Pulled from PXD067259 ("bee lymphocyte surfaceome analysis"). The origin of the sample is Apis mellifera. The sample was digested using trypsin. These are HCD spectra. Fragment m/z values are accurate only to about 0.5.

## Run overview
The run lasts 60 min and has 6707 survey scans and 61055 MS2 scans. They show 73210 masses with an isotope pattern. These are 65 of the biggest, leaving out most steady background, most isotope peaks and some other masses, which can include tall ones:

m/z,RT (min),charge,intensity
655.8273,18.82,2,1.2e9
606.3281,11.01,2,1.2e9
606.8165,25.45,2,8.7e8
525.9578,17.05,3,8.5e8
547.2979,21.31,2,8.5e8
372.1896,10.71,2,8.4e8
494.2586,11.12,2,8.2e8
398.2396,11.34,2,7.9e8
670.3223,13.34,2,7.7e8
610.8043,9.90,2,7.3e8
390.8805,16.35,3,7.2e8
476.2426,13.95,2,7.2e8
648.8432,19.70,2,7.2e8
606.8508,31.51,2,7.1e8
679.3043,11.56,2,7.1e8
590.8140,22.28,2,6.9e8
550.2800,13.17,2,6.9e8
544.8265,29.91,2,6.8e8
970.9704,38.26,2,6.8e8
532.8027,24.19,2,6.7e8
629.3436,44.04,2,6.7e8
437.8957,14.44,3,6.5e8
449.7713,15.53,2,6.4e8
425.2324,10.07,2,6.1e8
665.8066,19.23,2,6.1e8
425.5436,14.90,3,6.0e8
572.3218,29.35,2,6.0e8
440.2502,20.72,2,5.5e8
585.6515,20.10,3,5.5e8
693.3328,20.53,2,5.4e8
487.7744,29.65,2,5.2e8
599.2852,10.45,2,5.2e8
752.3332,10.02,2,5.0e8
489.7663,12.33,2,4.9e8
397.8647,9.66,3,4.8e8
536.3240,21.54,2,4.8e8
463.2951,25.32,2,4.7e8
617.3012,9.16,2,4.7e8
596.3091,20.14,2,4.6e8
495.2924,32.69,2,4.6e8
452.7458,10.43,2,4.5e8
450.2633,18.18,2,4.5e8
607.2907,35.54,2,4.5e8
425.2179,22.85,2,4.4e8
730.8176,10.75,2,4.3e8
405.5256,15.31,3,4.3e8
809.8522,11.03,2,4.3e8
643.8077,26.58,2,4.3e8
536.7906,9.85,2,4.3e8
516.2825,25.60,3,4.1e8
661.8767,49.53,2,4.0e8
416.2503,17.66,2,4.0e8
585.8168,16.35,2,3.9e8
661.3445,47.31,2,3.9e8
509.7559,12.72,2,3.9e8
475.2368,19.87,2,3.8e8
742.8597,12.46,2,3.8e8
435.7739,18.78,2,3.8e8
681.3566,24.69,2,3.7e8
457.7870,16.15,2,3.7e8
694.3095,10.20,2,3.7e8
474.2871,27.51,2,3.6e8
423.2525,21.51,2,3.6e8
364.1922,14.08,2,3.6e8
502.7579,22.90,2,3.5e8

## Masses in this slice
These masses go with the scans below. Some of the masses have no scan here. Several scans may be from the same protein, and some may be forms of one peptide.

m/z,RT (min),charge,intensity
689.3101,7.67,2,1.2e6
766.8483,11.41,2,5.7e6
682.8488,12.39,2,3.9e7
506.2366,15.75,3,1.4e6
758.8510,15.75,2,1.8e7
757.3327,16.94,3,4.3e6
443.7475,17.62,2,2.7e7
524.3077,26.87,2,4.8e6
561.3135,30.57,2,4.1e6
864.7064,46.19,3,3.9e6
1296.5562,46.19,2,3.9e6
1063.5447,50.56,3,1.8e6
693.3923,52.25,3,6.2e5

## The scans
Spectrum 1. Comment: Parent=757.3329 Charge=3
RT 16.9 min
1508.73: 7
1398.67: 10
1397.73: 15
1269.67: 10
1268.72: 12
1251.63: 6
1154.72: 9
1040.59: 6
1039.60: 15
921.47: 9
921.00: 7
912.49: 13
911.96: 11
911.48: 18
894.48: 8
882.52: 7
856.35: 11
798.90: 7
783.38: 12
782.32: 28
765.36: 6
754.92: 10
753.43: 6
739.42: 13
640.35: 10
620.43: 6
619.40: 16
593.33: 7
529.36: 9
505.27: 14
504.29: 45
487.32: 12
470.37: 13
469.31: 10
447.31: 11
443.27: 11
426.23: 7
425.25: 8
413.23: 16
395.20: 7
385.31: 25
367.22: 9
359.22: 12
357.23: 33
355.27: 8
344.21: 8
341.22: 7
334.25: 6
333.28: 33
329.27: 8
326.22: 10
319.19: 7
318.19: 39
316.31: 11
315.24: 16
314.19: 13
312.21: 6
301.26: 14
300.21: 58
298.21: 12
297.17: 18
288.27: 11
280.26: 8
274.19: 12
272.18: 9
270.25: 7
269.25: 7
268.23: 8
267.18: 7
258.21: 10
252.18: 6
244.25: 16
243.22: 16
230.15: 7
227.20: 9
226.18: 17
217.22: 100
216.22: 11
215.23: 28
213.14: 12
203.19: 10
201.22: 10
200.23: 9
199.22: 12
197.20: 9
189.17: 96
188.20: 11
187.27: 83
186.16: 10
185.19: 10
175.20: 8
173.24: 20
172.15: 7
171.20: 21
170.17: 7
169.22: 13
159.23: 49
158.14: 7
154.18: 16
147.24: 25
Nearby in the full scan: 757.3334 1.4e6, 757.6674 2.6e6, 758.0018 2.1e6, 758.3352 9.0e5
Peak identities: b2 (217.22), a2 (189.17), b3-H2O (300.21), immonium W (159.23), y4 (504.29), b3 (318.19), y2 (333.28), y6 (782.32), y1 (147.24), y7 (911.48), y2-H2O (315.24), b4-H2O (413.23), y5 (619.40), y8 (1039.60), y11 (1397.73), y4 iso1 (505.27), y10 (1268.72), b2-H2O (199.22), y4-NH3 (487.32), y6 iso1 (783.38), y3 (447.31), y11 iso1 (1398.67), y10 iso1 (1269.67), y9 (1154.72), y7-NH3 (894.48), y12-NH3 (1508.73), y13^2 (798.90), y6-NH3 (765.36), y10-NH3 (1251.63), y5 iso1 (620.43), y8 iso1 (1040.59)
Top hit: SETIENAQENDKEYDGNWK
Est. probability: 99%
From: Zinc finger protein on ecdysone puffs isoform X1 (LOC408565, A0A7M7R4I6)

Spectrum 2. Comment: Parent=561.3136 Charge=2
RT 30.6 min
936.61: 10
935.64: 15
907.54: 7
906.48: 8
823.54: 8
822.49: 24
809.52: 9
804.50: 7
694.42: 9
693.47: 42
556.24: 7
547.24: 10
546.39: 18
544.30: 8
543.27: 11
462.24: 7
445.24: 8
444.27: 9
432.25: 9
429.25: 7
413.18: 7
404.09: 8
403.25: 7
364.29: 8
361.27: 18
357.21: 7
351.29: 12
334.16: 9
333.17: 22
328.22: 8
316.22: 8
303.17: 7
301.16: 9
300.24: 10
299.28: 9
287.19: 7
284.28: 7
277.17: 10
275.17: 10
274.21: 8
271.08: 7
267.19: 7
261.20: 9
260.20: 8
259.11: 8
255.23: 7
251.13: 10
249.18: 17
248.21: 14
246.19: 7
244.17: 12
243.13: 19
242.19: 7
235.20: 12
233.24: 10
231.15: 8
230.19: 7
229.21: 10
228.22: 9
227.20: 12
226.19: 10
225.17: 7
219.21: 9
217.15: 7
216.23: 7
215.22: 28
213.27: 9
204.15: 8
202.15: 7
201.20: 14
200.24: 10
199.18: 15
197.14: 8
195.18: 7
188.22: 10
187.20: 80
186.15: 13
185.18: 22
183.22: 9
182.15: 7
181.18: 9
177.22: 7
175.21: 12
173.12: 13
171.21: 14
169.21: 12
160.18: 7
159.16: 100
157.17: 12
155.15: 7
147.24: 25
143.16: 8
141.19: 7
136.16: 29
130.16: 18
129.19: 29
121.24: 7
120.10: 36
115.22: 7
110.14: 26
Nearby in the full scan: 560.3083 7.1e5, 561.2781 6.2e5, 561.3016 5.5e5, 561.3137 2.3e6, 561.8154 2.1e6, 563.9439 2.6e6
Peak identities: a2 (159.16), b2 (187.20), y6 (693.47), immonium F (120.10), y1-H2O (129.19), y1 (147.24), y7 (822.49), y5 (546.39), y3 (361.27), y8 (935.64), y2 (248.21), b2-H2O (169.21), b3 (300.24), y8 iso1 (936.61), y6 iso1 (694.42), y7 iso1 (823.54), y2-NH3 (231.15), b4 (429.25), y7-H2O (804.50)
Top hit: SVIEFGQLTK
Est. probability: 99%
From: Nicastrin (552178, A0A7M7RBH7)

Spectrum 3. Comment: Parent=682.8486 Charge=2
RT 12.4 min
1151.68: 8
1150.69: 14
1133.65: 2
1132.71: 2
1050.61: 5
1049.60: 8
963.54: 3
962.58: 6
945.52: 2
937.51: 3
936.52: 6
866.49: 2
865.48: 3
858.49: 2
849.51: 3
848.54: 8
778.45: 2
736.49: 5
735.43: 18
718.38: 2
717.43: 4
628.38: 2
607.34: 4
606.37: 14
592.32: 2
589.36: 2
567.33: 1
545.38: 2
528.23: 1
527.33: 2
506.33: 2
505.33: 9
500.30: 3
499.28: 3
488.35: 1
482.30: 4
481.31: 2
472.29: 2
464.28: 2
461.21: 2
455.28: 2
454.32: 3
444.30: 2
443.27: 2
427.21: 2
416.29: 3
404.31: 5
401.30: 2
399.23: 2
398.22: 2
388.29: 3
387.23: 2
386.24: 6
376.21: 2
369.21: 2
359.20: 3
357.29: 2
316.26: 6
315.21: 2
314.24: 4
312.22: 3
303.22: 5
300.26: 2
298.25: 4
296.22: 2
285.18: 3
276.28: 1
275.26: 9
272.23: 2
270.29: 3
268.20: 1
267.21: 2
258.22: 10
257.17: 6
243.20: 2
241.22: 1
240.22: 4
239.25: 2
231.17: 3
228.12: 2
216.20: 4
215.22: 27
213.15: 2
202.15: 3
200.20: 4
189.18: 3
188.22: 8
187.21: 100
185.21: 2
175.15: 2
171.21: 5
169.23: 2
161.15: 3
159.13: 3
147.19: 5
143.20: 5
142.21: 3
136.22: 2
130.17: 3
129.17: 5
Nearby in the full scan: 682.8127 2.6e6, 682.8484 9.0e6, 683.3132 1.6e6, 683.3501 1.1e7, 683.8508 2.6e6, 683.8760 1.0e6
Peak identities: a2 (187.21), b2 (215.22), y6 (735.43), y10 (1150.69), y5 (606.37), y2-NH3 (258.22), y4 (505.33), y2 (275.26), y9 (1049.60), y7 (848.54), y10 iso1 (1151.68), y8 (962.58), b3 (316.26), y6 iso1 (736.49), y1 (147.19), y3 (404.31), y1-H2O (129.17), y9 iso1 (1050.61), y6-H2O (717.43), y5 iso1 (607.34), b3-H2O (298.25), y7 iso1 (849.51), y8 iso1 (963.54), b5-NH3 (500.30), b5-H2O (499.28), y5-NH3 (589.36), y10-NH3 (1133.65), y4 iso1 (506.33)
Top hit: TLTSNIETTEQK
Est. probability: 99%
From: Zinc finger protein on ecdysone puffs isoform X1 (LOC408565, A0A7M7R4I6)

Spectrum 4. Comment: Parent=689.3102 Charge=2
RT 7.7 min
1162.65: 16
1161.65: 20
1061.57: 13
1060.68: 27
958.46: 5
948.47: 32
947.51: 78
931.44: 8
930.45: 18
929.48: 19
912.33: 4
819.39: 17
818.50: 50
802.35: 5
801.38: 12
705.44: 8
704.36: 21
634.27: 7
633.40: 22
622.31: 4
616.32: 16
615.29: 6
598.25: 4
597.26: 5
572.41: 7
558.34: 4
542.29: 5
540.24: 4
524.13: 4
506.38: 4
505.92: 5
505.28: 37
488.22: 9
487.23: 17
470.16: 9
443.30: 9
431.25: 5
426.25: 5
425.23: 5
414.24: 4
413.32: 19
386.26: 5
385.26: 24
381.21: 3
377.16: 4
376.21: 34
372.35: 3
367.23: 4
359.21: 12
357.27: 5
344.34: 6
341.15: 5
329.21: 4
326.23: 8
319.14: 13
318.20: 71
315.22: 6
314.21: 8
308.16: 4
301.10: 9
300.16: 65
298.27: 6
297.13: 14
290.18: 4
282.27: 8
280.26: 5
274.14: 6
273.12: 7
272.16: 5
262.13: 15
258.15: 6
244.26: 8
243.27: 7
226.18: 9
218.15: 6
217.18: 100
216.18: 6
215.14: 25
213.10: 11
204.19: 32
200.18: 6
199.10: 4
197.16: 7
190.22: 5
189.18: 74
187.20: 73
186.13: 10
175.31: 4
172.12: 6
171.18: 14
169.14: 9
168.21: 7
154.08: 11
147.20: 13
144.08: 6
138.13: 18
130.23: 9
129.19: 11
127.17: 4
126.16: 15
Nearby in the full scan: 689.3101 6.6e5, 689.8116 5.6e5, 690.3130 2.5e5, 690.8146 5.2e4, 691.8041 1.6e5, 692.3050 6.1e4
Relative to scan 1, this peptide measures about 892.37 Da lighter. Recurring here: scan 1's b2, b3 and y1. Shifted by that mass: scan 1's y9 to 262.13 (y2 here), y10 to 376.21 (y3 here), y11 to 505.28 (y4 here).
Peak identities: b2 (217.18), y8 (947.51), a2 (189.18), b3 (318.20), b3-H2O (300.16), y7 (818.50), y4 (505.28), y3 (376.21), y8 iso1 (948.47), y9 (1060.68), y5 (633.40), y6 (704.36), y10 (1161.65), b4-H2O (413.32), y8-H2O (929.48), y7 iso1 (819.39), y4-H2O (487.23), y10 iso1 (1162.65), y5-NH3 (616.32), y2 (262.13), y1 (147.20), y9 iso1 (1061.57), y3-NH3 (359.21), y7-NH3 (801.38), y1-H2O (129.19), y2-H2O (244.26), y6 iso1 (705.44), y5 iso1 (634.27), y5-H2O (615.29), b4 (431.25), y7-NH3 iso1 (802.35), b5-H2O (542.29), a3 (290.18), b2-H2O (199.10), y3 iso1 (377.16)
Top hit: SETIENAQENDK
Est. probability: 99%
From: Zinc finger protein on ecdysone puffs isoform X1 (LOC408565, A0A7M7R4I6)

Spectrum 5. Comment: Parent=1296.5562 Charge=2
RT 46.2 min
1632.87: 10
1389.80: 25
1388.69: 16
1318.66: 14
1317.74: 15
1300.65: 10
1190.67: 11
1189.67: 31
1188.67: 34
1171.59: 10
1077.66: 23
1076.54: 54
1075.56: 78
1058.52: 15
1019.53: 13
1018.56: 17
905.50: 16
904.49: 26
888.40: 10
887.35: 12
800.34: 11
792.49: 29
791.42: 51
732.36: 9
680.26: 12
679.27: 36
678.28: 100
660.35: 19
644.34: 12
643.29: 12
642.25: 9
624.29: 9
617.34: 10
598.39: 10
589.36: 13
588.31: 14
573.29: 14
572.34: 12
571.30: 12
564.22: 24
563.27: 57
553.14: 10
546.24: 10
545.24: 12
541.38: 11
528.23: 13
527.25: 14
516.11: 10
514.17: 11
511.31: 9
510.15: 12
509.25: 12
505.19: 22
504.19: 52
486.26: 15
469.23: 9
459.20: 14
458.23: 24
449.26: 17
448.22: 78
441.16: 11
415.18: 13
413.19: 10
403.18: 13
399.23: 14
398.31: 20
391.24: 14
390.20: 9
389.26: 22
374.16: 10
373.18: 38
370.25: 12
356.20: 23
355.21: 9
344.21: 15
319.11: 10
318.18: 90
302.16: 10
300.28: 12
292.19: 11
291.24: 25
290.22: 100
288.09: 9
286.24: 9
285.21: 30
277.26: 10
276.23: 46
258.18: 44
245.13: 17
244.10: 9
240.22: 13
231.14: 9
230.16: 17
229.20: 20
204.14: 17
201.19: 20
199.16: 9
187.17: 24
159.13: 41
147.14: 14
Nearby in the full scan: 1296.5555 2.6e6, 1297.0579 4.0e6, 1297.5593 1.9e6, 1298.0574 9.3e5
Peak identities: y6 (678.28), a2 (290.22), b2 (318.18), y4 (448.22), y10 (1075.56), y5 (563.27), y10 iso1 (1076.54), b4 (504.19), y7 (791.42), y2 (276.23), y2-H2O (258.18), immonium W (159.13), y6 iso1 (679.27), y11 (1188.67), y11 iso1 (1189.67), y7 iso1 (792.49), y8 (904.49), y5 iso1 (564.22), b3 (389.26), b4 iso1 (505.19), y6-H2O (660.35), y9 (1018.56), y4 iso1 (449.26), y8 iso1 (905.50), y13 (1388.69), y12 (1317.74), b4-H2O (486.26), b9-NH3 or y10-NH3 (1058.52), y12 iso1 (1318.66), y1 (147.14), y3 (391.24), y9 iso1 (1019.53), y5-H2O (545.24), b5 (617.34), y12-NH3 (1300.65), y11-NH3 (1171.59), b6 (732.36)
Top hit: MWADIDNDNEAEIGNLIDDGDEK
Est. probability: 99%
From: Zinc finger protein on ecdysone puffs isoform X1 (LOC408565, A0A7M7R4I6)

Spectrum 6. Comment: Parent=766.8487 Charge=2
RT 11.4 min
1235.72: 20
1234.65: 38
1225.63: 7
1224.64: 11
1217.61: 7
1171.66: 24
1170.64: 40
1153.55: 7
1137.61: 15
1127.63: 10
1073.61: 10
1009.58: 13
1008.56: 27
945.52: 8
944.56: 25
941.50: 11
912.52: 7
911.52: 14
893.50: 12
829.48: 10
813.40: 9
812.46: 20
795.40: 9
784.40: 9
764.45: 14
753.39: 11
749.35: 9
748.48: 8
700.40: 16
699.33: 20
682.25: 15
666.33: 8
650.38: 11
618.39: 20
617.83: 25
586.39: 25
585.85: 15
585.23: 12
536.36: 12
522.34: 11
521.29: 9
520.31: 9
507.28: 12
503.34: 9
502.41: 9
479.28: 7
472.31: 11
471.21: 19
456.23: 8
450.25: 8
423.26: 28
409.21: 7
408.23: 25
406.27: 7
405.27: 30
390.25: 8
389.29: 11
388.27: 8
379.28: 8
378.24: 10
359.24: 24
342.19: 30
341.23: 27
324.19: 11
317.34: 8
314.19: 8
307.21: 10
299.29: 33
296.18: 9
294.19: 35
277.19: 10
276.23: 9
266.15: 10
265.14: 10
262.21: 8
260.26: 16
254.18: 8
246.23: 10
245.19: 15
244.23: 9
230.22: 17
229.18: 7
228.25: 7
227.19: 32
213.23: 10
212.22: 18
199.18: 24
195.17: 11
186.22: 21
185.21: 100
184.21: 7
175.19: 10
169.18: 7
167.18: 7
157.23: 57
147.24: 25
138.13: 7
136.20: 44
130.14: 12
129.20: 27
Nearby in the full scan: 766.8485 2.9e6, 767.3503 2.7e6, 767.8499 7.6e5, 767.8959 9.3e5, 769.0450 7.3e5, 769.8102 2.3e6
Peak identities: b2 (185.21), a2 (157.23), y10 (1234.65), y2 (294.19), b3 (299.29), y3-H2O (405.27), y3 (423.26), y8 (1008.56), y1-H2O (129.20), y1 (147.24), y10^2 (617.83), y10 iso1 (1235.72), y9 (1137.61), y6 (764.45), y8 iso1 (1009.58), y4 (536.36), y7 (893.50), b5-H2O (507.28), y5 (650.38), y2-NH3 (277.19), b4-H2O (378.24), y2-H2O (276.23), y10-NH3 (1217.61), b2-H2O (167.18)
Top hit: IANPEDENNIEM(+15.99)K
Est. probability: 99%
From: Zinc finger protein on ecdysone puffs isoform X1 (LOC408565, A0A7M7R4I6)

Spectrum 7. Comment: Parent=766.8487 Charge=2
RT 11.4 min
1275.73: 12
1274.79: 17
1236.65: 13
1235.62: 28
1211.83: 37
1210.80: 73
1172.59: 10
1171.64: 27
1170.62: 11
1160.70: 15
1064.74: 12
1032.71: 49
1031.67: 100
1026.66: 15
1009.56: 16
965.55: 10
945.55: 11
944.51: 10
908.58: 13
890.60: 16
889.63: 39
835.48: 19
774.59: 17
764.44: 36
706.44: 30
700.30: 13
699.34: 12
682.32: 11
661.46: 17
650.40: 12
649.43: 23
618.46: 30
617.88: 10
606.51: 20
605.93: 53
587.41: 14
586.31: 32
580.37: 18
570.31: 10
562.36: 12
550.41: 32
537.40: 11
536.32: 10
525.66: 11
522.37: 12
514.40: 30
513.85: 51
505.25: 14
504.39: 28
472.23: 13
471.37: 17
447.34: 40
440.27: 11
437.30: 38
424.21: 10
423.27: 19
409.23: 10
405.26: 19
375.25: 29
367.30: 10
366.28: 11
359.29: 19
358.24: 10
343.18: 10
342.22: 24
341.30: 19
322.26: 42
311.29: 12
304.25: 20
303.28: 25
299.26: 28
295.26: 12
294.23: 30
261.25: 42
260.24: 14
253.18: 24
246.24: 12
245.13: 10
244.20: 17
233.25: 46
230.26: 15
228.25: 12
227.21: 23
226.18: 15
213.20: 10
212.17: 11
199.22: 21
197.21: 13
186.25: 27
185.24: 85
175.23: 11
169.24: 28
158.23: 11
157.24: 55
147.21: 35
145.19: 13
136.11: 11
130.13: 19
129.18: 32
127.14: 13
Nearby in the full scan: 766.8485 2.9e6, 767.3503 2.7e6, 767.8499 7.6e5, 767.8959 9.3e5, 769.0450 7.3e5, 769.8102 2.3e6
Same precursor as scan 6 and at about the same time. Shared peaks include that scan's b2, b3, y1, y2, y3, y4, y6 and y10^2.
Peak identities: b2 (185.24), a2 (157.24), y7^2 (447.34), y6 (764.44), y1 (147.21), y1-H2O (129.18), y2 (294.23), b3 (299.26), y3 (423.27), y3-H2O (405.26), y10^2 (617.88), y4 (536.32)
Top hit: IANPEDENNIEM(+15.99)K
Est. probability: 90%
From: Zinc finger protein on ecdysone puffs isoform X1 (LOC408565, A0A7M7R4I6)

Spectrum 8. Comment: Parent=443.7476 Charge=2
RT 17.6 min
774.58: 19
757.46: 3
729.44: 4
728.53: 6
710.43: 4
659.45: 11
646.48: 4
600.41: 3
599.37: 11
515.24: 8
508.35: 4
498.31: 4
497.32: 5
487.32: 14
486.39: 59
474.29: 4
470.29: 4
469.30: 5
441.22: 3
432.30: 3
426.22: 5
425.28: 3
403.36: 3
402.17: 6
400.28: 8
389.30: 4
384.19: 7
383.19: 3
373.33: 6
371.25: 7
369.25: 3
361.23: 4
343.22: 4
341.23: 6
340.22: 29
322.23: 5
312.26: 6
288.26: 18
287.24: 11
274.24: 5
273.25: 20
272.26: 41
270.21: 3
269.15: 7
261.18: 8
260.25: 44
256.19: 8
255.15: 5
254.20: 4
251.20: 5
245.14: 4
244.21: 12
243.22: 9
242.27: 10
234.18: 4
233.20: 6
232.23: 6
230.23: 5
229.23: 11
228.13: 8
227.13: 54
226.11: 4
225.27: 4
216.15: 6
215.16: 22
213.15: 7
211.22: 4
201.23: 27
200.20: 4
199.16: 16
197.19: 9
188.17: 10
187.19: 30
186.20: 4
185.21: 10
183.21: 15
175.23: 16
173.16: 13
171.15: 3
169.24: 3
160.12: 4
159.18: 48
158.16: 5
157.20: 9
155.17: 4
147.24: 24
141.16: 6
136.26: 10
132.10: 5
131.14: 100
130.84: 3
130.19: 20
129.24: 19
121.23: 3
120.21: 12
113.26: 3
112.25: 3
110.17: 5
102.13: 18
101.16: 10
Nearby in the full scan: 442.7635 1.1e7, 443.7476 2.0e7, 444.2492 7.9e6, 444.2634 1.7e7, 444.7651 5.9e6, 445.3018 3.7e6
Peak identities: a2 (131.14), y4 (486.39), b2 (159.18), y2 or a3 (260.25), y1 (147.24), y1-NH3 (130.19), y1-H2O (129.24), b3 (288.26), y4 iso1 (487.32), y5 (599.37), y2-H2O (242.27), y7^2 (400.28), y6 (728.53), b2-H2O (141.16), y4-NH3 (469.30), y3 (389.30), y6 iso1 (729.44), y5 iso1 (600.41)
Top hit: SAELPEIK
Est. probability: 99%
From: 40S ribosomal protein S5 (409728, A0A7M7LPS5)

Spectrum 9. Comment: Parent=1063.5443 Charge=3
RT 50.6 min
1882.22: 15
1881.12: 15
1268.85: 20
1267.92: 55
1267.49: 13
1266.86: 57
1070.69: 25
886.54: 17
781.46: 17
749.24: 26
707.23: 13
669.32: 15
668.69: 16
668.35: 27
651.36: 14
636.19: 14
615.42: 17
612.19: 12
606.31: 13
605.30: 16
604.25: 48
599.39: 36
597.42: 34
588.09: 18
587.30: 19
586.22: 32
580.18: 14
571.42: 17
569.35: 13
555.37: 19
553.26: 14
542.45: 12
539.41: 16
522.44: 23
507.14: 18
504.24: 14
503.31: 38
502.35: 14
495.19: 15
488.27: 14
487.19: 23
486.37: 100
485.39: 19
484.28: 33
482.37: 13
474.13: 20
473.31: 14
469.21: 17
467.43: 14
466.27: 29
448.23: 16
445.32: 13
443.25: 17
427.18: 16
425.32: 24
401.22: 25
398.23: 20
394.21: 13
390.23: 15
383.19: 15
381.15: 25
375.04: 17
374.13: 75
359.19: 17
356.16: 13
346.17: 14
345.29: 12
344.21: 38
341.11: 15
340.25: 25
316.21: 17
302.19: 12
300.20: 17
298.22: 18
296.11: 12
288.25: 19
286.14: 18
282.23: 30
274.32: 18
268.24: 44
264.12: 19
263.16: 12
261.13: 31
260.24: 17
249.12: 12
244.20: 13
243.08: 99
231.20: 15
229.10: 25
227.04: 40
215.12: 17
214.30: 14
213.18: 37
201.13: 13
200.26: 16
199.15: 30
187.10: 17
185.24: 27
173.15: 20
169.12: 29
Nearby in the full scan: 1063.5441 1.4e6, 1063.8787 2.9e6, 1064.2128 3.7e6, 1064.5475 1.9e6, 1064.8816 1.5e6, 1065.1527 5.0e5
Peak identities: y4 (486.37), b2 (243.08), b3 (374.13), y12 (1266.86), b5 (604.25), b4 (503.31), y5 (599.39), b5-H2O (586.22), b6-H2O (749.24), y10 (1070.69), y4 iso1 (487.19), y8 (886.54), a2 (215.12), y5^2 (300.20), b3 iso1 (375.04), y2 (260.24), y7-H2O (781.46), b5 iso1 (605.30), y18 (1881.12), y18 iso1 (1882.22), a3 (346.17), b4 iso1 (504.24), b3-H2O (356.16)
Top hit: (+42.01)-AEMETYDDIVVPTTTTLPVALSAELPEIK
Est. probability: 90%
From: 40S ribosomal protein S5 (409728, A0A7M7LPS5)

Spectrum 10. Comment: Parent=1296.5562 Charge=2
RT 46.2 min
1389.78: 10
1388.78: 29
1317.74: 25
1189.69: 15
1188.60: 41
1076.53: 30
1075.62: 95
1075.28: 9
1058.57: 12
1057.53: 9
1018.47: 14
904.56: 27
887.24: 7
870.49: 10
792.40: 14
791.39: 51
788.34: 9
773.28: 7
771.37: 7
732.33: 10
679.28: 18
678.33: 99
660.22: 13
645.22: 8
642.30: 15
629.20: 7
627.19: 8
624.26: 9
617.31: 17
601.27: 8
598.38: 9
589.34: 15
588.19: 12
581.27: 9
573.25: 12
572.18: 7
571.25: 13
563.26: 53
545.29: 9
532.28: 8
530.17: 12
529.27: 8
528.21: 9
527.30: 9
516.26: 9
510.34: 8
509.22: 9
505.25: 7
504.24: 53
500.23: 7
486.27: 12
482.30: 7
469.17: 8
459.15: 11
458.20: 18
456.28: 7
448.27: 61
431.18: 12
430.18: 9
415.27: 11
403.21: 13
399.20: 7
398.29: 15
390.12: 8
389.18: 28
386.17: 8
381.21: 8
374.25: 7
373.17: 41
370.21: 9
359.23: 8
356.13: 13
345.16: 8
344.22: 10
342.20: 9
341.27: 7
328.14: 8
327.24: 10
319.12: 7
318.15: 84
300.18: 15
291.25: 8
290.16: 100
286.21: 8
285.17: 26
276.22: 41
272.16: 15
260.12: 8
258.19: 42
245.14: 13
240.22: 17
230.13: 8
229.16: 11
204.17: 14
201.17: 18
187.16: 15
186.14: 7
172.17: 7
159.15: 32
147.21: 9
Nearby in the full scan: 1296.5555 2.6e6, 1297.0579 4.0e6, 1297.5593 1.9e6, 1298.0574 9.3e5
The same precursor as scan 5 and at about the same time. The peaks in common include scan 5's y6, y7, y8, y9, y10, y11, y12 and y13.
Peak identities: a2 (290.16), y6 (678.33), y10 (1075.62), b2 (318.15), y4 (448.27), y5 (563.26), b4 (504.24), y7 (791.39), y2-H2O (258.19), y11 (1188.60), y2 (276.22), immonium W (159.15), y10 iso1 (1076.53), y13 (1388.78), b3 (389.18), y8 (904.56), y12 (1317.74), y6 iso1 (679.28), b5 (617.31), y11 iso1 (1189.69), b2-H2O (300.18), a5 (589.34), y9 (1018.47), y7 iso1 (792.40), b4-H2O (486.27), y10-NH3 or b9-NH3 (1058.57), y13 iso1 (1389.78), b6 (732.33), y10-H2O or b9-H2O (1057.53), y5-H2O (545.29), y1 (147.21), b3 iso1 (390.12), b4 iso1 (505.25)
Top hit: MWADIDNDNEAEIGNLIDDGDEK
Est. probability: 99%
From: Zinc finger protein on ecdysone puffs isoform X1 (LOC408565, A0A7M7R4I6)

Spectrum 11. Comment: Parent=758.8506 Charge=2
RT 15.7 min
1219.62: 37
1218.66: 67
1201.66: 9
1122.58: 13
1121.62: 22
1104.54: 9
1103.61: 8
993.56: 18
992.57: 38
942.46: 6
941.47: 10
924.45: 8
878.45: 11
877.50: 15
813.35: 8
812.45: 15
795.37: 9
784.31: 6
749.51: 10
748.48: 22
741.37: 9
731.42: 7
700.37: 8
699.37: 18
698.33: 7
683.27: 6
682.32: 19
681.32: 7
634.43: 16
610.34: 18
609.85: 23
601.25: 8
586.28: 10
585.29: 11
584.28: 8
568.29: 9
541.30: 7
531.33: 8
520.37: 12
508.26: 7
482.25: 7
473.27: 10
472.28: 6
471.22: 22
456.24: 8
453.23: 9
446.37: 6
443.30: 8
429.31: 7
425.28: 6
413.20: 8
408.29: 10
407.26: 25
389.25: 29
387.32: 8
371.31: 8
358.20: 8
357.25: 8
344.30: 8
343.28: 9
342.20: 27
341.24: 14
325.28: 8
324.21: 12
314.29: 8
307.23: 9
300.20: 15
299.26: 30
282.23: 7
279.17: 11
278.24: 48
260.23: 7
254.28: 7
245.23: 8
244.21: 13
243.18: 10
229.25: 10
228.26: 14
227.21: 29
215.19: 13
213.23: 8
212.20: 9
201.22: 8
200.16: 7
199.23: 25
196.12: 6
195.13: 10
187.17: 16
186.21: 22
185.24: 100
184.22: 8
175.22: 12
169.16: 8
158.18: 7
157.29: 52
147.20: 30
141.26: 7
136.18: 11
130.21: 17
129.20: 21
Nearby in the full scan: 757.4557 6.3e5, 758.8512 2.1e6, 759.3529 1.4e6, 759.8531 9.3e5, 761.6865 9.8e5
Compared with scan 6, this peptide measures about 16.00 Da lighter. The peaks in common include that scan's b2, b3 and y1. Shifted by that mass: scan 6's y2 to 278.24, y3 to 407.26, y4 to 520.37, y5 to 634.43, y6 to 748.48.
Peak identities: b2 (185.24), y10 (1218.66), a2 (157.29), y2 (278.24), y8 (992.57), y10 iso1 (1219.62), y1 (147.20), b3 (299.26), y3-H2O (389.25), y3 (407.26), y10^2 (609.85), y9 (1121.62), y6 (748.48), y1-H2O (129.20), y8 iso1 (993.56), y5 (634.43), y7 (877.50), y9 iso1 (1122.58), y4 (520.37), y6 iso1 (749.51), y9-NH3 (1104.54), y9-H2O (1103.61), y6-NH3 (731.42), y2-H2O (260.23), b3-NH3 (282.23), b5-NH3 (508.26)
Top hit: IANPEDENNIEMK
Est. probability: 99%
From: Zinc finger protein on ecdysone puffs isoform X1 (LOC408565, A0A7M7R4I6)

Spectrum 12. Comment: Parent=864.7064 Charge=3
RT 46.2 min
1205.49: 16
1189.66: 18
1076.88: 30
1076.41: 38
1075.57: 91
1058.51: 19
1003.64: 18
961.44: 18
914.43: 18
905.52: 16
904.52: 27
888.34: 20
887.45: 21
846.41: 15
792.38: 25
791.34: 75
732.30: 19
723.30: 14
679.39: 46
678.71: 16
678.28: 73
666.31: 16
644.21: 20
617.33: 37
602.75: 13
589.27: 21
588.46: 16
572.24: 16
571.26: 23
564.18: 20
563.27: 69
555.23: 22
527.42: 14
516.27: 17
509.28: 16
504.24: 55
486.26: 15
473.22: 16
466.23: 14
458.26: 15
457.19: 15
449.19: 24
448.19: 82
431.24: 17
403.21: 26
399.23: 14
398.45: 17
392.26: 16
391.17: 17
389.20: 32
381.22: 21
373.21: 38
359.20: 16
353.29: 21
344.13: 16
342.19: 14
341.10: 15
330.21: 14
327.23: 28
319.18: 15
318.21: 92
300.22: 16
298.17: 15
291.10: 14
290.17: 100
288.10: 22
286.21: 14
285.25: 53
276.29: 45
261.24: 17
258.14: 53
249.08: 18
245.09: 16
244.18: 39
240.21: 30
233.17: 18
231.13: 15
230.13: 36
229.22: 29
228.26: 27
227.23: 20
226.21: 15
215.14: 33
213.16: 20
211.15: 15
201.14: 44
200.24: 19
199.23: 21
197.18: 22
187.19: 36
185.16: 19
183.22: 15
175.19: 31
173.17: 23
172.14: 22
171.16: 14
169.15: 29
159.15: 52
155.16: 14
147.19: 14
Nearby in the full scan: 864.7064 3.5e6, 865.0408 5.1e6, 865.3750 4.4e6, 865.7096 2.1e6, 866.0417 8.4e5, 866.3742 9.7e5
The same neutral mass as scan 5, at another charge and at about the same time. Recurring here: scan 5's y2, y3, y4, y5, y6, y7, y8 and y10.
Peak identities: a2 (290.17), b2 (318.21), y10 (1075.57), y4 (448.19), y7 (791.34), y6 (678.28), y5 (563.27), b4 (504.24), immonium W (159.15), y2 (276.29), y10 iso1 (1076.41), b5 (617.33), b3 (389.20), y8 (904.52), y7 iso1 (792.38), y4 iso1 (449.19), y8-NH3 (887.45), y5 iso1 (564.18), b6 (732.30), y10-NH3 or b9-NH3 (1058.51), b8 (961.44), y4-NH3 (431.24), y3 (391.17), y8 iso1 (905.52), b7 (846.41), b4-H2O (486.26), y1 (147.19)
Top hit: MWADIDNDNEAEIGNLIDDGDEK
Est. probability: 99%
From: Zinc finger protein on ecdysone puffs isoform X1 (LOC408565, A0A7M7R4I6)

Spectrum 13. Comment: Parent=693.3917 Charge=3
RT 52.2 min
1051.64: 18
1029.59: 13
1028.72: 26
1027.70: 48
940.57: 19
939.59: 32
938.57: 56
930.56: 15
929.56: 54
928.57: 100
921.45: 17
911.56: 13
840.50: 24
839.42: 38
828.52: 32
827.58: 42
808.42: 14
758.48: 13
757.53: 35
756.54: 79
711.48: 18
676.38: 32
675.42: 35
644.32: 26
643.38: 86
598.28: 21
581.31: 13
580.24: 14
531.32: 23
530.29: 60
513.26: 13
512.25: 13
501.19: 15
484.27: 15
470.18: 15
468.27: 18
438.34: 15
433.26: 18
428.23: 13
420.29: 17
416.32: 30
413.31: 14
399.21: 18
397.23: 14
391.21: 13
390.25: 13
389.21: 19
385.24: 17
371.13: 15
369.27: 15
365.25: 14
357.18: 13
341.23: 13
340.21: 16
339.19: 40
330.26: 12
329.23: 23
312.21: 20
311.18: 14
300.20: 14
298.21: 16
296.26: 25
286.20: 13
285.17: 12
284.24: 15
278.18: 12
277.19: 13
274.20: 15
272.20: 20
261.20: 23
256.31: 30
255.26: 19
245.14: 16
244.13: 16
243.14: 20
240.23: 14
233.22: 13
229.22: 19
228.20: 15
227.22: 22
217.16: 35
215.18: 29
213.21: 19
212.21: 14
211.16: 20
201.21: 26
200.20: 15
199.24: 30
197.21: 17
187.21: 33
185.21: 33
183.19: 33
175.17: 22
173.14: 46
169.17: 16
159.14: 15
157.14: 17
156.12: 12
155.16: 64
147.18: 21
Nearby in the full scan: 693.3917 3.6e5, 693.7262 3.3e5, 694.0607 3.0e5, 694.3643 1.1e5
Peak identities: y9 (928.57), y6 (643.38), y7 (756.54), y5 (530.29), b9 (938.57), y9 iso1 (929.56), y10 (1027.70), y8 (827.58), b8 (839.42), y7 iso1 (757.53), a2 (187.21), b9 iso1 (939.59), y4 (416.32), b2 (215.18), y6 iso1 (644.32), y10 iso1 (1028.72), b8 iso1 (840.50), y5 iso1 (531.32), y3 (329.23), y1 (175.17), b6 (598.28), y3-NH3 (312.21), y2 or b3 (272.20), b10 (1051.64), b7 (711.48), y4-NH3 (399.21), b2-H2O (197.21), y1-H2O (157.14), b5 (501.19), b5-NH3 (484.27), b4-H2O (369.27), y5-NH3 (513.26), y9-NH3 (911.56)
Top hit: LTGDNPLQVLVTAIINSGPR
Est. probability: 99%
From: 40S ribosomal protein S5 (409728, A0A7M7LPS5)

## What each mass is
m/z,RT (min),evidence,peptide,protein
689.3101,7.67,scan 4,SETIENAQENDK,Zinc finger protein on ecdysone puffs isoform X1 (A0A7M7R4I6)
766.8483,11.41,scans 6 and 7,IANPEDENNIEM(+15.99)K,Zinc finger protein on ecdysone puffs isoform X1 (A0A7M7R4I6)
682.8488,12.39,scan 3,TLTSNIETTEQK,Zinc finger protein on ecdysone puffs isoform X1 (A0A7M7R4I6)
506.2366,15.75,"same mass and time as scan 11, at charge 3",IANPEDENNIEMK,Zinc finger protein on ecdysone puffs isoform X1 (A0A7M7R4I6)
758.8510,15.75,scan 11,IANPEDENNIEMK,Zinc finger protein on ecdysone puffs isoform X1 (A0A7M7R4I6)
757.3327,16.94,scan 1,SETIENAQENDKEYDGNWK,Zinc finger protein on ecdysone puffs isoform X1 (A0A7M7R4I6)
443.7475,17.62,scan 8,SAELPEIK,40S ribosomal protein S5 (A0A7M7LPS5)
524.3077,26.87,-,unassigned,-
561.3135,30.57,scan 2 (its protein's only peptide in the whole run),SVIEFGQLTK,Nicastrin (A0A7M7RBH7) (rests on one peptide)
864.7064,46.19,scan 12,MWADIDNDNEAEIGNLIDDGDEK,Zinc finger protein on ecdysone puffs isoform X1 (A0A7M7R4I6)
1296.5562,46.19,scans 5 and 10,MWADIDNDNEAEIGNLIDDGDEK,Zinc finger protein on ecdysone puffs isoform X1 (A0A7M7R4I6)
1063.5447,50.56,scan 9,(+42.01)-AEMETYDDIVVPTTTTLPVALSAELPEIK,40S ribosomal protein S5 (A0A7M7LPS5)
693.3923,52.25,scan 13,LTGDNPLQVLVTAIINSGPR,40S ribosomal protein S5 (A0A7M7LPS5)

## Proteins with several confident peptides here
- Scans 1, 3, 4, 5, 6, 7, 10, 11 and 12: 5 peptides of Zinc finger protein on ecdysone puffs isoform X1 (LOC408565, A0A7M7R4I6). These scans cover residues 585-596, 601-619, 623-635 and 697-719 of its 760 residues.
- Scans 8, 9 and 13: 3 peptides of 40S ribosomal protein S5 (409728, A0A7M7LPS5). These scans cover residues 2-30 and 115-134 of its 216 residues.